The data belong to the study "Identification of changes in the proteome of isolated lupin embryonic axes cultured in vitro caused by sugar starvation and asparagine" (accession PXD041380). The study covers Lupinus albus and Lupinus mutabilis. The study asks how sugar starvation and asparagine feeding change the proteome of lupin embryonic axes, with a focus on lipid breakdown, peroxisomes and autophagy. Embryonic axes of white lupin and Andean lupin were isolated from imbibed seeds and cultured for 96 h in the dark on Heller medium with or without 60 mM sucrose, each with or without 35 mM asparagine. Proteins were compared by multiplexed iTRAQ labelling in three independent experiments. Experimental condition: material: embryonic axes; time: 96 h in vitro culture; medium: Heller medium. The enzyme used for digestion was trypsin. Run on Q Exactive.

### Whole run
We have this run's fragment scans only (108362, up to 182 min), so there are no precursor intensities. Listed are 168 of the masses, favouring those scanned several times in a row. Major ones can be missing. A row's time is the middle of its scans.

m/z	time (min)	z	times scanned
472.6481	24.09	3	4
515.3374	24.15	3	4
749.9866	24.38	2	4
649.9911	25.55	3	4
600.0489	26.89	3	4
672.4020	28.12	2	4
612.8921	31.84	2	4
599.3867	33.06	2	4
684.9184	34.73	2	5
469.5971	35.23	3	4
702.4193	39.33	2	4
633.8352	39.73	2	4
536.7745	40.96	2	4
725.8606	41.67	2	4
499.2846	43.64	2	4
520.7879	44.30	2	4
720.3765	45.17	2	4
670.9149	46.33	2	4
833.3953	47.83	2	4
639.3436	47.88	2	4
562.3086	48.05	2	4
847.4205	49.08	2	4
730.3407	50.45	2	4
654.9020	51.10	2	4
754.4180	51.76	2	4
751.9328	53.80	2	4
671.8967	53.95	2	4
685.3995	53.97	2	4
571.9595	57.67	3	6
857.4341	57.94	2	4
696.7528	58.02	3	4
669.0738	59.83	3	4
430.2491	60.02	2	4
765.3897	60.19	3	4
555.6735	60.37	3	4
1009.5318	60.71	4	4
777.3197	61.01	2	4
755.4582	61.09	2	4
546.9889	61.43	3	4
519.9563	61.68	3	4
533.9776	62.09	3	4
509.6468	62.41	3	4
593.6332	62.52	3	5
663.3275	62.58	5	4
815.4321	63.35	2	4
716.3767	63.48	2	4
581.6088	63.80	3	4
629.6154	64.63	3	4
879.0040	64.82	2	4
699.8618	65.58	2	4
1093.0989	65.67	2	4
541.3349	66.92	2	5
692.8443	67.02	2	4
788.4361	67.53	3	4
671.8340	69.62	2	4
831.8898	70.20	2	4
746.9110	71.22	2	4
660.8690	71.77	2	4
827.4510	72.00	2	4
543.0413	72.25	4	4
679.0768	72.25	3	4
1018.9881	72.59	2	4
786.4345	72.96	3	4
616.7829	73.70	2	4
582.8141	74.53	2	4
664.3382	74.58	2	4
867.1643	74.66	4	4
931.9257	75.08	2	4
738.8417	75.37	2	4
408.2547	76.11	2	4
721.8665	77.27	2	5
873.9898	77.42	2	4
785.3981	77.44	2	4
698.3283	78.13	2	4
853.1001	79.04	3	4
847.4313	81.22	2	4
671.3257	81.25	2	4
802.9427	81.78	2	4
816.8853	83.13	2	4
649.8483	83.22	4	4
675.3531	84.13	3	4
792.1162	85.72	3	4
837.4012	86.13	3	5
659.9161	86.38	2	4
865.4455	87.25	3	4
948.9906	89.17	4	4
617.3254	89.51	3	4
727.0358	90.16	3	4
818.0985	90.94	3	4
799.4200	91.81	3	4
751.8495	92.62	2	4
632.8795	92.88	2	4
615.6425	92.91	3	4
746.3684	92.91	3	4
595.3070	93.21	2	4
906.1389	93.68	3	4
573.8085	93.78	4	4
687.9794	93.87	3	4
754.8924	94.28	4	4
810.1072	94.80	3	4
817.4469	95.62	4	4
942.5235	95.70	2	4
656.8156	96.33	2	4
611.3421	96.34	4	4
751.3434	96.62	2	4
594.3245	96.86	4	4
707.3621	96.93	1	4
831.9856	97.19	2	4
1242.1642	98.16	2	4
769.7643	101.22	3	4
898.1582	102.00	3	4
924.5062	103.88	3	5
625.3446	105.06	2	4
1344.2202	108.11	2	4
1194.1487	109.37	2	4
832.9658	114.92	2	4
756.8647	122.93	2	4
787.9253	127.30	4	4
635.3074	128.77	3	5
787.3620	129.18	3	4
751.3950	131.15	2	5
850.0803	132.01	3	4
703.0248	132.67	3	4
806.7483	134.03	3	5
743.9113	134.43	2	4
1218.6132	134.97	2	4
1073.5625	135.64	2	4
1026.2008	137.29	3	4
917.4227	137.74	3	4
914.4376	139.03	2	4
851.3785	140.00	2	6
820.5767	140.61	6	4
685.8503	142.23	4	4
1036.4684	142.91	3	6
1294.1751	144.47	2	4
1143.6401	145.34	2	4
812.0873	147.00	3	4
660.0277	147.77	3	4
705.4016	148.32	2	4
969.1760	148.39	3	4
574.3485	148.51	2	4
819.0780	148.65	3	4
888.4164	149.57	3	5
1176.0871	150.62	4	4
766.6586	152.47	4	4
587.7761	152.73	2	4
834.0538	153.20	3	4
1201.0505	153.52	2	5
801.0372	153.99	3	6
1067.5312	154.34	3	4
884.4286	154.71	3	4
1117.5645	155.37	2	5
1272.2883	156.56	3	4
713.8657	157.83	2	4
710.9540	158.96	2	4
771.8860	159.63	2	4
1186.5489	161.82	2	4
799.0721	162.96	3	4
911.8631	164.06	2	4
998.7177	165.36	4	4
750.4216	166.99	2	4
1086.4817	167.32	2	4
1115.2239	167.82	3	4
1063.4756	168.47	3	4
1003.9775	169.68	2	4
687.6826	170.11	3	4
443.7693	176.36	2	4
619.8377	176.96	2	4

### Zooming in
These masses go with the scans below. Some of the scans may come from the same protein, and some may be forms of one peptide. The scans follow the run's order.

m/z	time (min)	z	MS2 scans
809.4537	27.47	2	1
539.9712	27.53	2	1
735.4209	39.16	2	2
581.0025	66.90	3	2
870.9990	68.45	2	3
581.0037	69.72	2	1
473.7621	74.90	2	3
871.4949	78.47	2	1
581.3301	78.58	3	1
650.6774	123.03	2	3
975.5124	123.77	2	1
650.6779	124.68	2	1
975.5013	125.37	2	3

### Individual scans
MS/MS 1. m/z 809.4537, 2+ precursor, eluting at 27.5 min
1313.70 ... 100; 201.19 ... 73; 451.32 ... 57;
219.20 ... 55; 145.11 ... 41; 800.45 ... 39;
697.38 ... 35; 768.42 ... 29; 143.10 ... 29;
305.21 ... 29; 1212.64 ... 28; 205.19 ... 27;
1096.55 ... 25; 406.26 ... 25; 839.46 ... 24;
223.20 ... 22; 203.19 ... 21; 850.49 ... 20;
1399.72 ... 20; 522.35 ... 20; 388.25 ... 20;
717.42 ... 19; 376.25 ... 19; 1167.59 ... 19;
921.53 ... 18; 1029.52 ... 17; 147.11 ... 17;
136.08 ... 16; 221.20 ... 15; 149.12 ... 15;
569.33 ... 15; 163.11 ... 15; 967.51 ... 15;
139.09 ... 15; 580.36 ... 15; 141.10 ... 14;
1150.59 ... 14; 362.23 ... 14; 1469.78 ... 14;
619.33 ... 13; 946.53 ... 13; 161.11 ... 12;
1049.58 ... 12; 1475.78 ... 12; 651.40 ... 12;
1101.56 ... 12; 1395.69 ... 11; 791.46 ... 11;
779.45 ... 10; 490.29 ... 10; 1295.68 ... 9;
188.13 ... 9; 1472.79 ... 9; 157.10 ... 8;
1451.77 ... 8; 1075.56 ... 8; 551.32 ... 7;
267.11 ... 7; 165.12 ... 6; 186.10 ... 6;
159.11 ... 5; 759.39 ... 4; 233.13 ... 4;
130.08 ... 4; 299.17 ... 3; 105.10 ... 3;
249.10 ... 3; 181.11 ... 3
Peak identities: 136.08 [immonium Y]; 305.21 [intact tag]; 406.26 [b1]; 451.32 [y1]; 522.35 [y2]; 551.32 [b2-H2O]; 569.33 [b2]; 651.40 [y3]; 697.38 [b3]; 768.42 [b4]; 779.45 [y4]; 800.45 [precursor-H2O++]; 839.46 [b5]; 850.49 [y5]; 921.53 [y6]; 967.51 [b6]; 1049.58 [y7]; 1096.55 [b7]; 1167.59 [b8]; 1212.64 [y8]
What it could be:
1) [iTRAQ8plex]-TYQAAQEAK[iTRAQ8plex] - 0.99
From: Uncharacterized protein (LLUT_LOCUS31297, A0AAV1Y8P5, Lupinus luteus)

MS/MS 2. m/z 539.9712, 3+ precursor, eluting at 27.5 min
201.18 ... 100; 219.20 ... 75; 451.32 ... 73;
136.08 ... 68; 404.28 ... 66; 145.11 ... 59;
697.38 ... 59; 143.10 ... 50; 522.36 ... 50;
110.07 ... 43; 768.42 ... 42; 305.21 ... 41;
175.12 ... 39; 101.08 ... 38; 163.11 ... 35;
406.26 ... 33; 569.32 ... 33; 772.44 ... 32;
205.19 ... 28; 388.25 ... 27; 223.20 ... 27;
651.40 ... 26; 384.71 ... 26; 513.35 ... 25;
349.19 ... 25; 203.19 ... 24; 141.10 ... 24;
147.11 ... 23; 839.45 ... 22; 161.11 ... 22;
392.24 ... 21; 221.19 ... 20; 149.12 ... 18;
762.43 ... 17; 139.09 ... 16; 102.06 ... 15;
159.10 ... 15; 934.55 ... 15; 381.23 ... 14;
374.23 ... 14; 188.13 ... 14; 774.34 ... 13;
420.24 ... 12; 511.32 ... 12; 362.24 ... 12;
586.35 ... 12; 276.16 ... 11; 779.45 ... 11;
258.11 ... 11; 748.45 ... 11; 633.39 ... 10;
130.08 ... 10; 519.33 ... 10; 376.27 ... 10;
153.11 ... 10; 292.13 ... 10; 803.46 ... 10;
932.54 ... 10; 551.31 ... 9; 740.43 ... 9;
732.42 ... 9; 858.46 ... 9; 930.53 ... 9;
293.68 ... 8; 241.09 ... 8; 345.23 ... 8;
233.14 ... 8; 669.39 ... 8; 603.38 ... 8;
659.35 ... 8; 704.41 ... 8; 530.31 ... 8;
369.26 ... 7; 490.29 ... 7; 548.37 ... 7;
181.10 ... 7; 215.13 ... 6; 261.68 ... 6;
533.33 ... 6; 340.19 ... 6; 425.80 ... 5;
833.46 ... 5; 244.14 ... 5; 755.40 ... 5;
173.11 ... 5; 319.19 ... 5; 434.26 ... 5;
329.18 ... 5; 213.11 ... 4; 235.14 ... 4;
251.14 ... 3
Same neutral mass as scan 1, in a different charge state and at about the same time. Shared peaks include scan 1's b2, b3, b4, b5, y1, y2, y3 and y4.
Peak identities: 261.68 [y2++]; 305.21 [intact tag]; 381.23 [y4-H2O++]; 406.26 [b1]; 451.32 [y1]; 522.36 [y2]; 551.31 [b2-H2O]; 569.32 [b2]; 633.39 [y3-H2O]; 651.40 [y3]; 669.39 [a3]; 697.38 [b3]; 762.43 [y4-NH3]; 768.42 [b4]; 779.45 [y4]; 833.46 [y5-NH3]; 839.45 [b5]
What it could be:
1) [iTRAQ8plex]-TYQAAQEAK[iTRAQ8plex] - 0.99
From: Uncharacterized protein (LLUT_LOCUS31297, A0AAV1Y8P5, Lupinus luteus)

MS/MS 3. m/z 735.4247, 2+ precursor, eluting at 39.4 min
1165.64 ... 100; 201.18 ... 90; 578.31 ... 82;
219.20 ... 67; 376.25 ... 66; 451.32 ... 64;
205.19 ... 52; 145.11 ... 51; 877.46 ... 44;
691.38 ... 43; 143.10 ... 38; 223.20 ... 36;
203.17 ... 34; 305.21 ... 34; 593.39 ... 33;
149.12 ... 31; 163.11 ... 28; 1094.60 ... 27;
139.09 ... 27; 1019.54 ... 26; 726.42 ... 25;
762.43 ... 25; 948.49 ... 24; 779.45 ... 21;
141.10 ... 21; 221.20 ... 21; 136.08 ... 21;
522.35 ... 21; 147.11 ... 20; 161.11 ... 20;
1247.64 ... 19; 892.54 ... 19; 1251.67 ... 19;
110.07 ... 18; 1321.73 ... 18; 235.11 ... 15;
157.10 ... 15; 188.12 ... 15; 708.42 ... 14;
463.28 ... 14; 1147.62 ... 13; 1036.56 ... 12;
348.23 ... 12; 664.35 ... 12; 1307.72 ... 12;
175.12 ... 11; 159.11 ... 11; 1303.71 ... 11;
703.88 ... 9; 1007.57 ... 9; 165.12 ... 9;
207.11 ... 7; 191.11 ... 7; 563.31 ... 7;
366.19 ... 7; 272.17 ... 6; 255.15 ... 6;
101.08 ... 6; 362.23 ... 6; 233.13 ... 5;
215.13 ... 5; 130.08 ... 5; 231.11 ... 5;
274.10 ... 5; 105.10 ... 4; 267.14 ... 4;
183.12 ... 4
Peak identities: 305.21 [intact tag]; 376.25 [b1]; 451.32 [y1]; 463.28 [b2]; 522.35 [y2]; 578.31 [b3]; 593.39 [y3]; 691.38 [b4]; 708.42 [y4]; 726.42 [precursor-H2O++]; 762.43 [b5]; 779.45 [y5]; 877.46 [b6]; 892.54 [y6]; 948.49 [b7]; 1007.57 [y7]; 1019.54 [b8]; 1094.60 [y8]
What it could be:
1) [iTRAQ8plex]-ASDIAN[Deamidated]AAK[iTRAQ8plex] - 0.99
From: Uncharacterized protein (LLUT_LOCUS31297, A0AAV1Y8P5, Lupinus luteus)

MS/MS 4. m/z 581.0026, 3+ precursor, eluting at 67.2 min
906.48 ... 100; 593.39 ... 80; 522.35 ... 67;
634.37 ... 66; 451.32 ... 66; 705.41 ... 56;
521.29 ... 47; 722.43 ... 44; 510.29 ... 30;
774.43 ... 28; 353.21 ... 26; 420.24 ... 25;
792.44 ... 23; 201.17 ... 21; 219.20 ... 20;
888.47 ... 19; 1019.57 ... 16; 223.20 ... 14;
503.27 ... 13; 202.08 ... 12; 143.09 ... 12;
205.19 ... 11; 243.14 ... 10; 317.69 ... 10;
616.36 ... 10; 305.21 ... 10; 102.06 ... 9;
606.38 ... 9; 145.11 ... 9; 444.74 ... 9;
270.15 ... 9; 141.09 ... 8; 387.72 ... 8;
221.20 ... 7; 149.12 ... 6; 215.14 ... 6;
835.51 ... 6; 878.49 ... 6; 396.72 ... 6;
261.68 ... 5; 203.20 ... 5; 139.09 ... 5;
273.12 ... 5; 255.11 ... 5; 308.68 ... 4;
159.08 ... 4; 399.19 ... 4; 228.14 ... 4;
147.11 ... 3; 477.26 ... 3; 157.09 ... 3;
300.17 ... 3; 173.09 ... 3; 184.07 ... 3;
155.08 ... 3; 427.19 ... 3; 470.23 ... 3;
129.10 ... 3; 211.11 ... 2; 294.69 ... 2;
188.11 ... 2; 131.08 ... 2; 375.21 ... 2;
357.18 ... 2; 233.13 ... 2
Peak identities: 215.14 [internal TI]; 228.14 [internal NL]; 261.68 [y2++]; 305.21 [intact tag]; 353.21 [y4-NH3++]; 420.24 [b1]; 451.32 [y1]; 503.27 [b2-H2O]; 510.29 [y7-NH3++]; 521.29 [b2]; 522.35 [y2]; 593.39 [y3]; 606.38 [a3]; 616.36 [b3-H2O]; 634.37 [b3]; 705.41 [b4]; 722.43 [y4]; 774.43 [b5-H2O]; 792.44 [b5]; 835.51 [y5]; 878.49 [a6]; 888.47 [b6-H2O]; 906.48 [b6]; 1019.57 [b7]
What it could be:
1) [iTRAQ8plex]-DTIASNLEAAK[iTRAQ8plex] - 0.99
From: Uncharacterized protein (LLUT_LOCUS31297, A0AAV1Y8P5, Lupinus luteus)

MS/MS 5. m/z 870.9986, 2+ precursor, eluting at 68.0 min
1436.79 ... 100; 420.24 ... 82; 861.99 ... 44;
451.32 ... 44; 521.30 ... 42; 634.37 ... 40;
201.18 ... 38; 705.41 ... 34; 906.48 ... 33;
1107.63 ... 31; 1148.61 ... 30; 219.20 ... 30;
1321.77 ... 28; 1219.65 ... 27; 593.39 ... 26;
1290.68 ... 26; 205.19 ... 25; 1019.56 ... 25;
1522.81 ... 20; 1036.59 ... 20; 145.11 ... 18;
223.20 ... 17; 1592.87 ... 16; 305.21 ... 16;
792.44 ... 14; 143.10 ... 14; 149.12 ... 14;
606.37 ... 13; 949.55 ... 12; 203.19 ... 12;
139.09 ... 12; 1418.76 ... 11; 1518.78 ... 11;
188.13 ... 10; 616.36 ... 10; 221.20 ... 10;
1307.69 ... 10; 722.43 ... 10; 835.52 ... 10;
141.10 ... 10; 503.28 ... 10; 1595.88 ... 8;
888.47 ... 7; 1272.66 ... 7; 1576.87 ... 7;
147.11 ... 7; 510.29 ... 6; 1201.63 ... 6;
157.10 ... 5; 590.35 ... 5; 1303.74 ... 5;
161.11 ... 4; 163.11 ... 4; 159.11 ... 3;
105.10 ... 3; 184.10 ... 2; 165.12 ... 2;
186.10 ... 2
Same neutral mass as scan 4, at another charge. Recurring here: scan 4's b4, b5, b6, b7, y1, y3, y4 and y5.
Peak identities: 305.21 [intact tag]; 420.24 [b1]; 451.32 [y1]; 503.28 [b2-H2O]; 510.29 [y7-NH3++]; 593.39 [y3]; 606.37 [a3]; 616.36 [b3-H2O]; 634.37 [b3]; 705.41 [b4]; 722.43 [y4]; 792.44 [b5]; 835.52 [y5]; 861.99 [precursor-H2O++]; 888.47 [b6-H2O]; 906.48 [b6]; 949.55 [y6]; 1019.56 [b7]; 1036.59 [y7]; 1107.63 [y8]; 1148.61 [b8]; 1201.63 [b9-H2O]; 1219.65 [b9]; 1272.66 [b10-H2O]; 1290.68 [b10]; 1303.74 [y10-H2O]; 1321.77 [y10]
What it could be:
1) [iTRAQ8plex]-DTIASNLEAAK[iTRAQ8plex] - 0.99
From: Uncharacterized protein (LLUT_LOCUS31297, A0AAV1Y8P5, Lupinus luteus)

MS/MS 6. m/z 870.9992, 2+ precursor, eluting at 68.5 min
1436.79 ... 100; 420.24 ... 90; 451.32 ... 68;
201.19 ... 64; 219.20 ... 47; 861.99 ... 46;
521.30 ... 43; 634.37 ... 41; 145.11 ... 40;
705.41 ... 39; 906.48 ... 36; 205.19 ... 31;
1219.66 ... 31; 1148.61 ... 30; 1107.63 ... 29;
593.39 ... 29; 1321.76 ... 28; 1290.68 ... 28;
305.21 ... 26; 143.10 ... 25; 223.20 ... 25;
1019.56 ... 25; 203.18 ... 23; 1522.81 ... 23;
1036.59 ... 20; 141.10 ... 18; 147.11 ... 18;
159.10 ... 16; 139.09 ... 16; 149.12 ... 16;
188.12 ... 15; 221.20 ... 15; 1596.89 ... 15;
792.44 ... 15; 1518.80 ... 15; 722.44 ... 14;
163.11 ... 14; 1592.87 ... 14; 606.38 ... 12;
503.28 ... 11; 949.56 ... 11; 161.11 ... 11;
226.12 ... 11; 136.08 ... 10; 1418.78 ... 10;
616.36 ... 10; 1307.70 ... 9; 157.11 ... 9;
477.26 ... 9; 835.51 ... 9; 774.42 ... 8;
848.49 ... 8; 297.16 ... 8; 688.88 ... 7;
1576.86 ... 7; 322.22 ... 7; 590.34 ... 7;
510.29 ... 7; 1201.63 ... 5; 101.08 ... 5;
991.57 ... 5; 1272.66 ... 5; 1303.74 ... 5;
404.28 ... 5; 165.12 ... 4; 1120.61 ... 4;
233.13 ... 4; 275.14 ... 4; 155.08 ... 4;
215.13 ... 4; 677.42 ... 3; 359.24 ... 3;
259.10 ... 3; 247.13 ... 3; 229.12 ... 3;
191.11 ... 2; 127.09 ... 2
Same precursor as scan 5. The peaks in common include scan 5's b10, y1, y3, y4, y6, y7, y8 and y10.
Peak identities: 305.21 [intact tag]; 420.24 [b1]; 451.32 [y1]; 503.28 [b2-H2O]; 510.29 [y7-NH3++]; 593.39 [y3]; 606.38 [a3]; 616.36 [b3-H2O]; 634.37 [b3]; 677.42 [a4]; 705.41 [b4]; 722.44 [y4]; 774.42 [b5-H2O]; 792.44 [b5]; 861.99 [precursor-H2O++]; 906.48 [b6]; 949.56 [y6]; 991.57 [a7]; 1019.56 [b7]; 1036.59 [y7]; 1107.63 [y8]; 1120.61 [a8]; 1148.61 [b8]; 1201.63 [b9-H2O]; 1219.66 [b9]; 1272.66 [b10-H2O]; 1290.68 [b10]; 1303.74 [y10-H2O]; 1321.76 [y10]
What it could be:
1) [iTRAQ8plex]-DTIASNLEAAK[iTRAQ8plex] - 0.99
From: Uncharacterized protein (LLUT_LOCUS31297, A0AAV1Y8P5, Lupinus luteus)

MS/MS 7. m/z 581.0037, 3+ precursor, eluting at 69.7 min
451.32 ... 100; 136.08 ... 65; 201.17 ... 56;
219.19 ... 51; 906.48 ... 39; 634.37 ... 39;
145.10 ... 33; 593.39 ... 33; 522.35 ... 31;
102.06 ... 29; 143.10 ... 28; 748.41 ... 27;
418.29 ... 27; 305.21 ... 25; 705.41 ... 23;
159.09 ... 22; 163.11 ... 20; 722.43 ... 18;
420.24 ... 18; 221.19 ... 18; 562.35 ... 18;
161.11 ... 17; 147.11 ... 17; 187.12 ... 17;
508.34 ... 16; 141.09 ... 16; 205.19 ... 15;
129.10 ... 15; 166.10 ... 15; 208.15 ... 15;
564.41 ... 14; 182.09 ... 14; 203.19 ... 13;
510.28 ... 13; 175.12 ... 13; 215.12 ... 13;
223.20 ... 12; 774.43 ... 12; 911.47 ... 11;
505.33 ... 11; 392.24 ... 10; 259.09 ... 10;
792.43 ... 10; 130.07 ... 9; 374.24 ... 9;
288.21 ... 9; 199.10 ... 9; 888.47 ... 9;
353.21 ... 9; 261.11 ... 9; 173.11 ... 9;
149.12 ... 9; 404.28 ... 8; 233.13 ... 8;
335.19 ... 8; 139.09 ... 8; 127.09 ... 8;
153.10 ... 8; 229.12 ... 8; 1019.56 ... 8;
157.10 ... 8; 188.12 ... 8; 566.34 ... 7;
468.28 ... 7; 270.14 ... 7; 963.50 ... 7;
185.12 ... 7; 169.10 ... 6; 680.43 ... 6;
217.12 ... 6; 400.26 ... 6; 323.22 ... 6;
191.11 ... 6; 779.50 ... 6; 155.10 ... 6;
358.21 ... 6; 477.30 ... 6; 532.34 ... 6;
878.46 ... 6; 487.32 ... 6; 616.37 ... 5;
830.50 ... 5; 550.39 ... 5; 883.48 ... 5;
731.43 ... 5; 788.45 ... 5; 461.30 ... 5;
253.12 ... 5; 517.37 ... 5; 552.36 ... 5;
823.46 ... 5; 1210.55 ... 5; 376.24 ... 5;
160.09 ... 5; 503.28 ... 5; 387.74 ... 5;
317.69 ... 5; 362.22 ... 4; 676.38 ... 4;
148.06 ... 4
The same precursor as scan 4, but 3 min later. The peaks in common include scan 4's b4, b5, b6, b7, y1, y2, y3 and y4.
Peak identities: 305.21 [intact tag]; 353.21 [y4-NH3++]; 392.24 [a1]; 420.24 [b1]; 451.32 [y1]; 503.28 [b2-H2O]; 505.33 [y2-NH3]; 510.28 [y7-NH3++]; 522.35 [y2]; 593.39 [y3]; 616.37 [b3-H2O]; 634.37 [b3]; 705.41 [b4]; 722.43 [y4]; 774.43 [b5-H2O]; 792.43 [b5]; 888.47 [b6-H2O]; 906.48 [b6]; 1019.56 [b7]
What it could be:
1) [iTRAQ8plex]-DTIASNLEAAK[iTRAQ8plex] - 0.99
From: Uncharacterized protein (LLUT_LOCUS31297, A0AAV1Y8P5, Lupinus luteus)

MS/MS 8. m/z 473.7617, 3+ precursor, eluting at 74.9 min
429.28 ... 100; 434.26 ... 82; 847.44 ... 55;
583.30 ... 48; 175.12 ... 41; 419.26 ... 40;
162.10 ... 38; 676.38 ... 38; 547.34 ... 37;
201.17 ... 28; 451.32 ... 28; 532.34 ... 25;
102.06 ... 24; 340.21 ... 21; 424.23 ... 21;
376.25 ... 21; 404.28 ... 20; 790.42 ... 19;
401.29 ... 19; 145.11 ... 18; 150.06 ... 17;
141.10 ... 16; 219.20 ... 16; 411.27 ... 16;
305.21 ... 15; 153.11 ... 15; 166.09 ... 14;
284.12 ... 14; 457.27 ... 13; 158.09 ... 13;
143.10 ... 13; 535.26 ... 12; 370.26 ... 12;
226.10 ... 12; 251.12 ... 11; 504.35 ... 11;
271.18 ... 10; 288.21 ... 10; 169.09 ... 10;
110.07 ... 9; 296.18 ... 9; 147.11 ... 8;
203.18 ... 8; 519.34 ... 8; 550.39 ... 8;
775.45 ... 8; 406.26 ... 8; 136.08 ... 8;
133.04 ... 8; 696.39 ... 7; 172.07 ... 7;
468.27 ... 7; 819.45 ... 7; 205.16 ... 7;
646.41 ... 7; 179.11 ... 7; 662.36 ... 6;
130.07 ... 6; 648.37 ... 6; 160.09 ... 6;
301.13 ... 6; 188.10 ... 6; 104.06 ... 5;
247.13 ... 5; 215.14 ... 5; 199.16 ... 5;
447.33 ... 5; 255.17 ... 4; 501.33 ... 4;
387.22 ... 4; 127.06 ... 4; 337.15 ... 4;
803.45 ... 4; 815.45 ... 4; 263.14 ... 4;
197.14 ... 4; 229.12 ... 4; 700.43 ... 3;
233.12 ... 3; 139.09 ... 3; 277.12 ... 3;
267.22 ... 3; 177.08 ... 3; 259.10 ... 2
Peak identities: -
What it could be: unassigned

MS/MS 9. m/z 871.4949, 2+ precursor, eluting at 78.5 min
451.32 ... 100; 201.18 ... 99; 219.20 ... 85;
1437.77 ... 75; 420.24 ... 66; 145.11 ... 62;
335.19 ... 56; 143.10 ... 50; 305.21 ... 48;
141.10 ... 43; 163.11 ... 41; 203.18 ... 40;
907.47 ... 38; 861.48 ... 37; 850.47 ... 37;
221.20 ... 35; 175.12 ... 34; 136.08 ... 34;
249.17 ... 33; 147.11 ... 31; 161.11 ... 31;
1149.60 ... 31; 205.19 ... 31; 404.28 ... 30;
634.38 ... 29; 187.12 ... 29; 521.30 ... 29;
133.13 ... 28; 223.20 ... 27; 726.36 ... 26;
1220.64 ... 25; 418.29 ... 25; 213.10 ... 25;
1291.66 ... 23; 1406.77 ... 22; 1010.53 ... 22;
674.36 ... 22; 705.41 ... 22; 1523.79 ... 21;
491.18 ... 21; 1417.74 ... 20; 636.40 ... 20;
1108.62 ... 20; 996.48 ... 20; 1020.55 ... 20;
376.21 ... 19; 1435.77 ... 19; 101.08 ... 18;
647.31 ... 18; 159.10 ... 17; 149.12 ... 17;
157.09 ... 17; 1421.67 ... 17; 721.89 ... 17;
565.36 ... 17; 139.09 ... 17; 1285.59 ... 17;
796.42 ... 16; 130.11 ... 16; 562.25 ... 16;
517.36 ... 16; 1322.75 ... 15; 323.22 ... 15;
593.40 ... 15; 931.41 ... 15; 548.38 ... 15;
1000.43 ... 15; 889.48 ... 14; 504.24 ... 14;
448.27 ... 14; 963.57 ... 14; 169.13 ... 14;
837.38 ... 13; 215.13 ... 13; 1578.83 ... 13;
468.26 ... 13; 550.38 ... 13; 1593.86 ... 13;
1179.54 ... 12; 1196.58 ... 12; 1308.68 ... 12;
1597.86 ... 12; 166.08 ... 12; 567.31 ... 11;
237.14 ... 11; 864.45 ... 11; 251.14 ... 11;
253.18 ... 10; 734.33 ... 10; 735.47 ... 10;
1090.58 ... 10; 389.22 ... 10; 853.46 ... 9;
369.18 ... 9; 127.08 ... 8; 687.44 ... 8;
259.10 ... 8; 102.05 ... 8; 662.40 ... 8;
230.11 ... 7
Relative to scan 7, this peptide measures about 0.99 Da heavier. Shared peaks include scan 7's b1, b3, b4, y1 and y3. Shifted by that mass: that scan's b6 to 907.47, b7 to 1020.55.
Peak identities: 102.05 [immonium E]; 305.21 [intact tag]; 420.24 [b1]; 451.32 [y1]; 593.40 [y3]; 634.38 [b3]; 705.41 [b4]; 907.47 [b6]; 1020.55 [b7]; 1108.62 [y8]; 1149.60 [b8]; 1220.64 [b9]; 1291.66 [b10]; 1322.75 [y10]
What it could be:
1) [iTRAQ8plex]-DTIASN[Deamidated]LEAAK[iTRAQ8plex] - 0.98
From: Uncharacterized protein (LLUT_LOCUS31297, A0AAV1Y8P5, Lupinus luteus)

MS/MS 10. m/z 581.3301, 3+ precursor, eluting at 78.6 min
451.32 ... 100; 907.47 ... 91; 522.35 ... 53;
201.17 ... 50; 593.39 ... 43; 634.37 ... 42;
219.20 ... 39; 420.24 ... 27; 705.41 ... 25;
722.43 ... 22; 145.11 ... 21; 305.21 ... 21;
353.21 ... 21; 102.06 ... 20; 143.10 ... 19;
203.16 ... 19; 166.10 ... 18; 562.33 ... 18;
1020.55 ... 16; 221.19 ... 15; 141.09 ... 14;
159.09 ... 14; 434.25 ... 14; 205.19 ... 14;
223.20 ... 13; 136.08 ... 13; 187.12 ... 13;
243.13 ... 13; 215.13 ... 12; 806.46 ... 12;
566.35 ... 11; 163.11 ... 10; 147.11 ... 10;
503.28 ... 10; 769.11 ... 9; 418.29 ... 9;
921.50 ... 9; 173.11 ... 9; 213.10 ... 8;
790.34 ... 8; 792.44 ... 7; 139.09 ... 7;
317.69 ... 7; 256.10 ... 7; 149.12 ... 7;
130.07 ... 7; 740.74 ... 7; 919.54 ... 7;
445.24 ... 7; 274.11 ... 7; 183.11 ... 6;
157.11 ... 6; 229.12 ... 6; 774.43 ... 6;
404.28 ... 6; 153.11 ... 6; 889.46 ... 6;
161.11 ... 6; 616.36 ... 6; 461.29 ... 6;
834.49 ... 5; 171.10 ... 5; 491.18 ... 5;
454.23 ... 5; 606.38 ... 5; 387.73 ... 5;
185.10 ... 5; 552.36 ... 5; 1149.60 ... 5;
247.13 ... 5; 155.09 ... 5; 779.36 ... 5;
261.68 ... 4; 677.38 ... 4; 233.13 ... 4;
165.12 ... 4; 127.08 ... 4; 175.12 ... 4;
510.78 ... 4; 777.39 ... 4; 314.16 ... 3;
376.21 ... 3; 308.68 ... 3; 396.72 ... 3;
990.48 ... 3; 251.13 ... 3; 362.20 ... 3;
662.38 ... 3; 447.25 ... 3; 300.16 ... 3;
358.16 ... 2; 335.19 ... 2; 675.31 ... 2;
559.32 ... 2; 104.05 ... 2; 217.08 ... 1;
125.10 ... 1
The same neutral mass as scan 9, at another charge and at about the same time. Shared peaks include scan 9's b1, b3, b4, b6, b7, b8, y1 and y3.
Peak identities: 229.12 [internal N[Deamidated]L]; 243.13 [internal LE]; 261.68 [y2++]; 305.21 [intact tag]; 353.21 [y4-NH3++]; 358.16 [internal N[Deamidated]LE]; 420.24 [b1]; 451.32 [y1]; 510.78 [y7-NH3++]; 522.35 [y2]; 593.39 [y3]; 606.38 [a3]; 616.36 [b3-H2O]; 634.37 [b3]; 705.41 [b4]; 722.43 [y4]; 774.43 [b5-H2O]; 792.44 [b5]; 889.46 [b6-H2O]; 907.47 [b6]; 1020.55 [b7]; 1149.60 [b8]
What it could be:
1) [iTRAQ8plex]-DTIASN[Deamidated]LEAAK[iTRAQ8plex] - 0.99
From: Uncharacterized protein (LLUT_LOCUS31297, A0AAV1Y8P5, Lupinus luteus)

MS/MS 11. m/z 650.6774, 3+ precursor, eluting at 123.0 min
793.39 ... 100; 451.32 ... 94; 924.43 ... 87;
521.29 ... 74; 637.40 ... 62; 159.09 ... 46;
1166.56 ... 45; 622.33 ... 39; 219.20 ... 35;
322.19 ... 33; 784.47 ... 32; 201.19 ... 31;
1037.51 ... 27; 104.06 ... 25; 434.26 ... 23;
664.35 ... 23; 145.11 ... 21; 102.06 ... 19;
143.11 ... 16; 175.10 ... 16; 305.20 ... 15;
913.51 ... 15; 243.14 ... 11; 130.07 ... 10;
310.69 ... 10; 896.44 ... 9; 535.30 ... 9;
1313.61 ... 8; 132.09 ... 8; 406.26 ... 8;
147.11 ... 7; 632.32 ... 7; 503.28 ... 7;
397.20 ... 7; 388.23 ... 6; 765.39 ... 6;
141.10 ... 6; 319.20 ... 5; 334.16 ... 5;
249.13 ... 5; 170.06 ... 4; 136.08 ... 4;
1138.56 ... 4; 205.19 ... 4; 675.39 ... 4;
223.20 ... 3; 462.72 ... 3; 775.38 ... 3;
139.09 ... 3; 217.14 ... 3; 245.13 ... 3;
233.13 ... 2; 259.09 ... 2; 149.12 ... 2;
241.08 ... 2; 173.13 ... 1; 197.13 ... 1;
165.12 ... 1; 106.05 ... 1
Peak identities: 217.14 [internal ML-CO]; 241.08 [internal EE-H2O]; 245.13 [internal ML]; 259.09 [internal EE]; 310.69 [y2-NH3++]; 319.20 [y2++]; 406.26 [a1]; 434.26 [b1]; 451.32 [y1]; 535.30 [b2]; 637.40 [y2]; 664.35 [b3]; 765.39 [a4]; 775.38 [b4-H2O]; 784.47 [y3]; 793.39 [b4]; 896.44 [a5]; 913.51 [y4]; 924.43 [b5]; 1037.51 [b6]; 1138.56 [a7]; 1166.56 [b7]
What it could be:
1) [iTRAQ8plex]-ETEEMLEFWK[iTRAQ8plex] - 0.99
From: Putative cinnamyl alcohol dehydrogenase (Lalb_Chr21g0308331, A0A6A5LHJ1, Lupinus albus)

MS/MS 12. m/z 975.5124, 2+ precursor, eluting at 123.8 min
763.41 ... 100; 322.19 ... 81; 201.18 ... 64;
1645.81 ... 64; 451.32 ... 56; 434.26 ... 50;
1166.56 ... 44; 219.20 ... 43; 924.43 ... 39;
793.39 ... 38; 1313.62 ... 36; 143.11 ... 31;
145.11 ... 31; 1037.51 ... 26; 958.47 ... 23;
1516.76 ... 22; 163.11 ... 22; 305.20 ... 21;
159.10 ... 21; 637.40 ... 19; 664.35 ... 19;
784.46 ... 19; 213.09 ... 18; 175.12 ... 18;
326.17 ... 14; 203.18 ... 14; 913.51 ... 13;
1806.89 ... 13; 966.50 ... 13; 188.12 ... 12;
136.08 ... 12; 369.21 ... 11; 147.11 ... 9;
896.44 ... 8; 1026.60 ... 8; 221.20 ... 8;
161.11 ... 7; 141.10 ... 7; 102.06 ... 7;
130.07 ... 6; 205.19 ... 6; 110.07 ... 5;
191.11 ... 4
Same neutral mass as scan 11, at another charge. Recurring here: that scan's b4, b5, b6, b7, y1, y2, y3 and y4.
Peak identities: 434.26 [b1]; 451.32 [y1]; 637.40 [y2]; 664.35 [b3]; 784.46 [y3]; 793.39 [b4]; 896.44 [a5]; 913.51 [y4]; 924.43 [b5]; 966.50 [precursor-H2O++]; 1026.60 [y5]; 1037.51 [b6]; 1166.56 [b7]; 1313.62 [b8]; 1516.76 [y9]
What it could be:
1) [iTRAQ8plex]-ETEEMLEFWK[iTRAQ8plex] - 0.99
From: Putative cinnamyl alcohol dehydrogenase (Lalb_Chr21g0308331, A0A6A5LHJ1, Lupinus albus)

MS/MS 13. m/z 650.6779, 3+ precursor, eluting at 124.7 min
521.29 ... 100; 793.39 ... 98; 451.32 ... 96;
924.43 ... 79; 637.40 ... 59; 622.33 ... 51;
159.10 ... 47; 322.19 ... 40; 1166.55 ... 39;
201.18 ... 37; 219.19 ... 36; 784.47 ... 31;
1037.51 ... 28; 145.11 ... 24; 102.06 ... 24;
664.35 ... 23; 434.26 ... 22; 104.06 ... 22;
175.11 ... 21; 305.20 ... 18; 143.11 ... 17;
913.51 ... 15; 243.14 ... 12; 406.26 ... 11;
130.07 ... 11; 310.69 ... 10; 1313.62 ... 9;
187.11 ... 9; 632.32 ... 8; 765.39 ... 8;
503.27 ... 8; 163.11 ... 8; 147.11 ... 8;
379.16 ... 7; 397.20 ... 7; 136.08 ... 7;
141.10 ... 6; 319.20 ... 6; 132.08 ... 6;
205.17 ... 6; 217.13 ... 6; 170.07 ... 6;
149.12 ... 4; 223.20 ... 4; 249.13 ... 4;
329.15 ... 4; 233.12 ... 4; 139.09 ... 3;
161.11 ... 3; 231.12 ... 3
The same precursor as scan 11, but 2 min later. The peaks in common include scan 11's b5, b6, b7, y1, y2, y2++, y3 and y4.
Peak identities: 310.69 [y2-NH3++]; 319.20 [y2++]; 406.26 [a1]; 434.26 [b1]; 451.32 [y1]; 637.40 [y2]; 664.35 [b3]; 765.39 [a4]; 784.47 [y3]; 793.39 [b4]; 913.51 [y4]; 924.43 [b5]; 1037.51 [b6]; 1166.55 [b7]; 1313.62 [b8]
What it could be:
1) [iTRAQ8plex]-ETEEMLEFWK[iTRAQ8plex] - 0.99
From: Putative cinnamyl alcohol dehydrogenase (Lalb_Chr21g0308331, A0A6A5LHJ1, Lupinus albus)

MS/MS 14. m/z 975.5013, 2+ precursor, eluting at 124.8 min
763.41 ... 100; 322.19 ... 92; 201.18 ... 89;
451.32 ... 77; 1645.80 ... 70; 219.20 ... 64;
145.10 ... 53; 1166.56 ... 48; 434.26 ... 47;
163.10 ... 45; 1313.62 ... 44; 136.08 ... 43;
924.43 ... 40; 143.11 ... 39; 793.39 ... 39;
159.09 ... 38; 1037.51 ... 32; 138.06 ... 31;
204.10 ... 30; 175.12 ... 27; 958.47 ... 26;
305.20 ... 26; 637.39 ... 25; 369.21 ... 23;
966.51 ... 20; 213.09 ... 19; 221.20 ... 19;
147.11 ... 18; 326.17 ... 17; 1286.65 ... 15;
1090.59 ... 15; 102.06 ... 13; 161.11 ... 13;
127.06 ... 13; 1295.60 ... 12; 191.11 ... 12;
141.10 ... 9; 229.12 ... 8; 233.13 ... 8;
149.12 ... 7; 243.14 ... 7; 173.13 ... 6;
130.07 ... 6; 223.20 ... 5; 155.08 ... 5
The same precursor as scan 12. Recurring here: scan 12's b1, b4, b5, b6, b7, b8, y1 and y2.
Peak identities: 434.26 [b1]; 451.32 [y1]; 637.39 [y2]; 793.39 [b4]; 924.43 [b5]; 966.51 [precursor-H2O++]; 1037.51 [b6]; 1166.56 [b7]; 1295.60 [b8-H2O]; 1313.62 [b8]
What it could be:
1) [iTRAQ8plex]-ETEEMLEFWK[iTRAQ8plex] - 0.90
From: Putative cinnamyl alcohol dehydrogenase (Lalb_Chr21g0308331, A0A6A5LHJ1, Lupinus albus)

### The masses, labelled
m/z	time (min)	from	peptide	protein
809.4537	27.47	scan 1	[iTRAQ8plex]-TYQAAQEAK[iTRAQ8plex]	Uncharacterized protein (A0AAV1Y8P5)
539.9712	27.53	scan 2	[iTRAQ8plex]-TYQAAQEAK[iTRAQ8plex]	Uncharacterized protein (A0AAV1Y8P5)
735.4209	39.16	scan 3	[iTRAQ8plex]-ASDIAN[Deamidated]AAK[iTRAQ8plex]	Uncharacterized protein (A0AAV1Y8P5)
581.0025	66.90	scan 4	[iTRAQ8plex]-DTIASNLEAAK[iTRAQ8plex]	Uncharacterized protein (A0AAV1Y8P5)
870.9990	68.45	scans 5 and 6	[iTRAQ8plex]-DTIASNLEAAK[iTRAQ8plex]	Uncharacterized protein (A0AAV1Y8P5)
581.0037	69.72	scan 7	[iTRAQ8plex]-DTIASNLEAAK[iTRAQ8plex]	Uncharacterized protein (A0AAV1Y8P5)
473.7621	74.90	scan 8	unknown	-
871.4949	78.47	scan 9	[iTRAQ8plex]-DTIASN[Deamidated]LEAAK[iTRAQ8plex]	Uncharacterized protein (A0AAV1Y8P5)
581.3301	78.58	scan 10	[iTRAQ8plex]-DTIASN[Deamidated]LEAAK[iTRAQ8plex]	Uncharacterized protein (A0AAV1Y8P5)
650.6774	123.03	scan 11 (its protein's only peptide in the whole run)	[iTRAQ8plex]-ETEEMLEFWK[iTRAQ8plex]	Putative cinnamyl alcohol dehydrogenase (A0A6A5LHJ1) (rests on one peptide)
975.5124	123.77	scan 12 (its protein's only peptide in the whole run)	[iTRAQ8plex]-ETEEMLEFWK[iTRAQ8plex]	Putative cinnamyl alcohol dehydrogenase (A0A6A5LHJ1) (rests on one peptide)
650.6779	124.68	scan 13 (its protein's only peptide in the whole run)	[iTRAQ8plex]-ETEEMLEFWK[iTRAQ8plex]	Putative cinnamyl alcohol dehydrogenase (A0A6A5LHJ1) (rests on one peptide)
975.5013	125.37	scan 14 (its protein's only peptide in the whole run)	[iTRAQ8plex]-ETEEMLEFWK[iTRAQ8plex]	Putative cinnamyl alcohol dehydrogenase (A0A6A5LHJ1) (rests on one peptide)

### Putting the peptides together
- Scans 1, 2, 3, 4, 5, 6, 7, 9 and 10: 3 peptides of Uncharacterized protein (LLUT_LOCUS31297, A0AAV1Y8P5, Lupinus luteus). These scans cover residues 353-361, 397-405 and 439-449 of its 468 residues.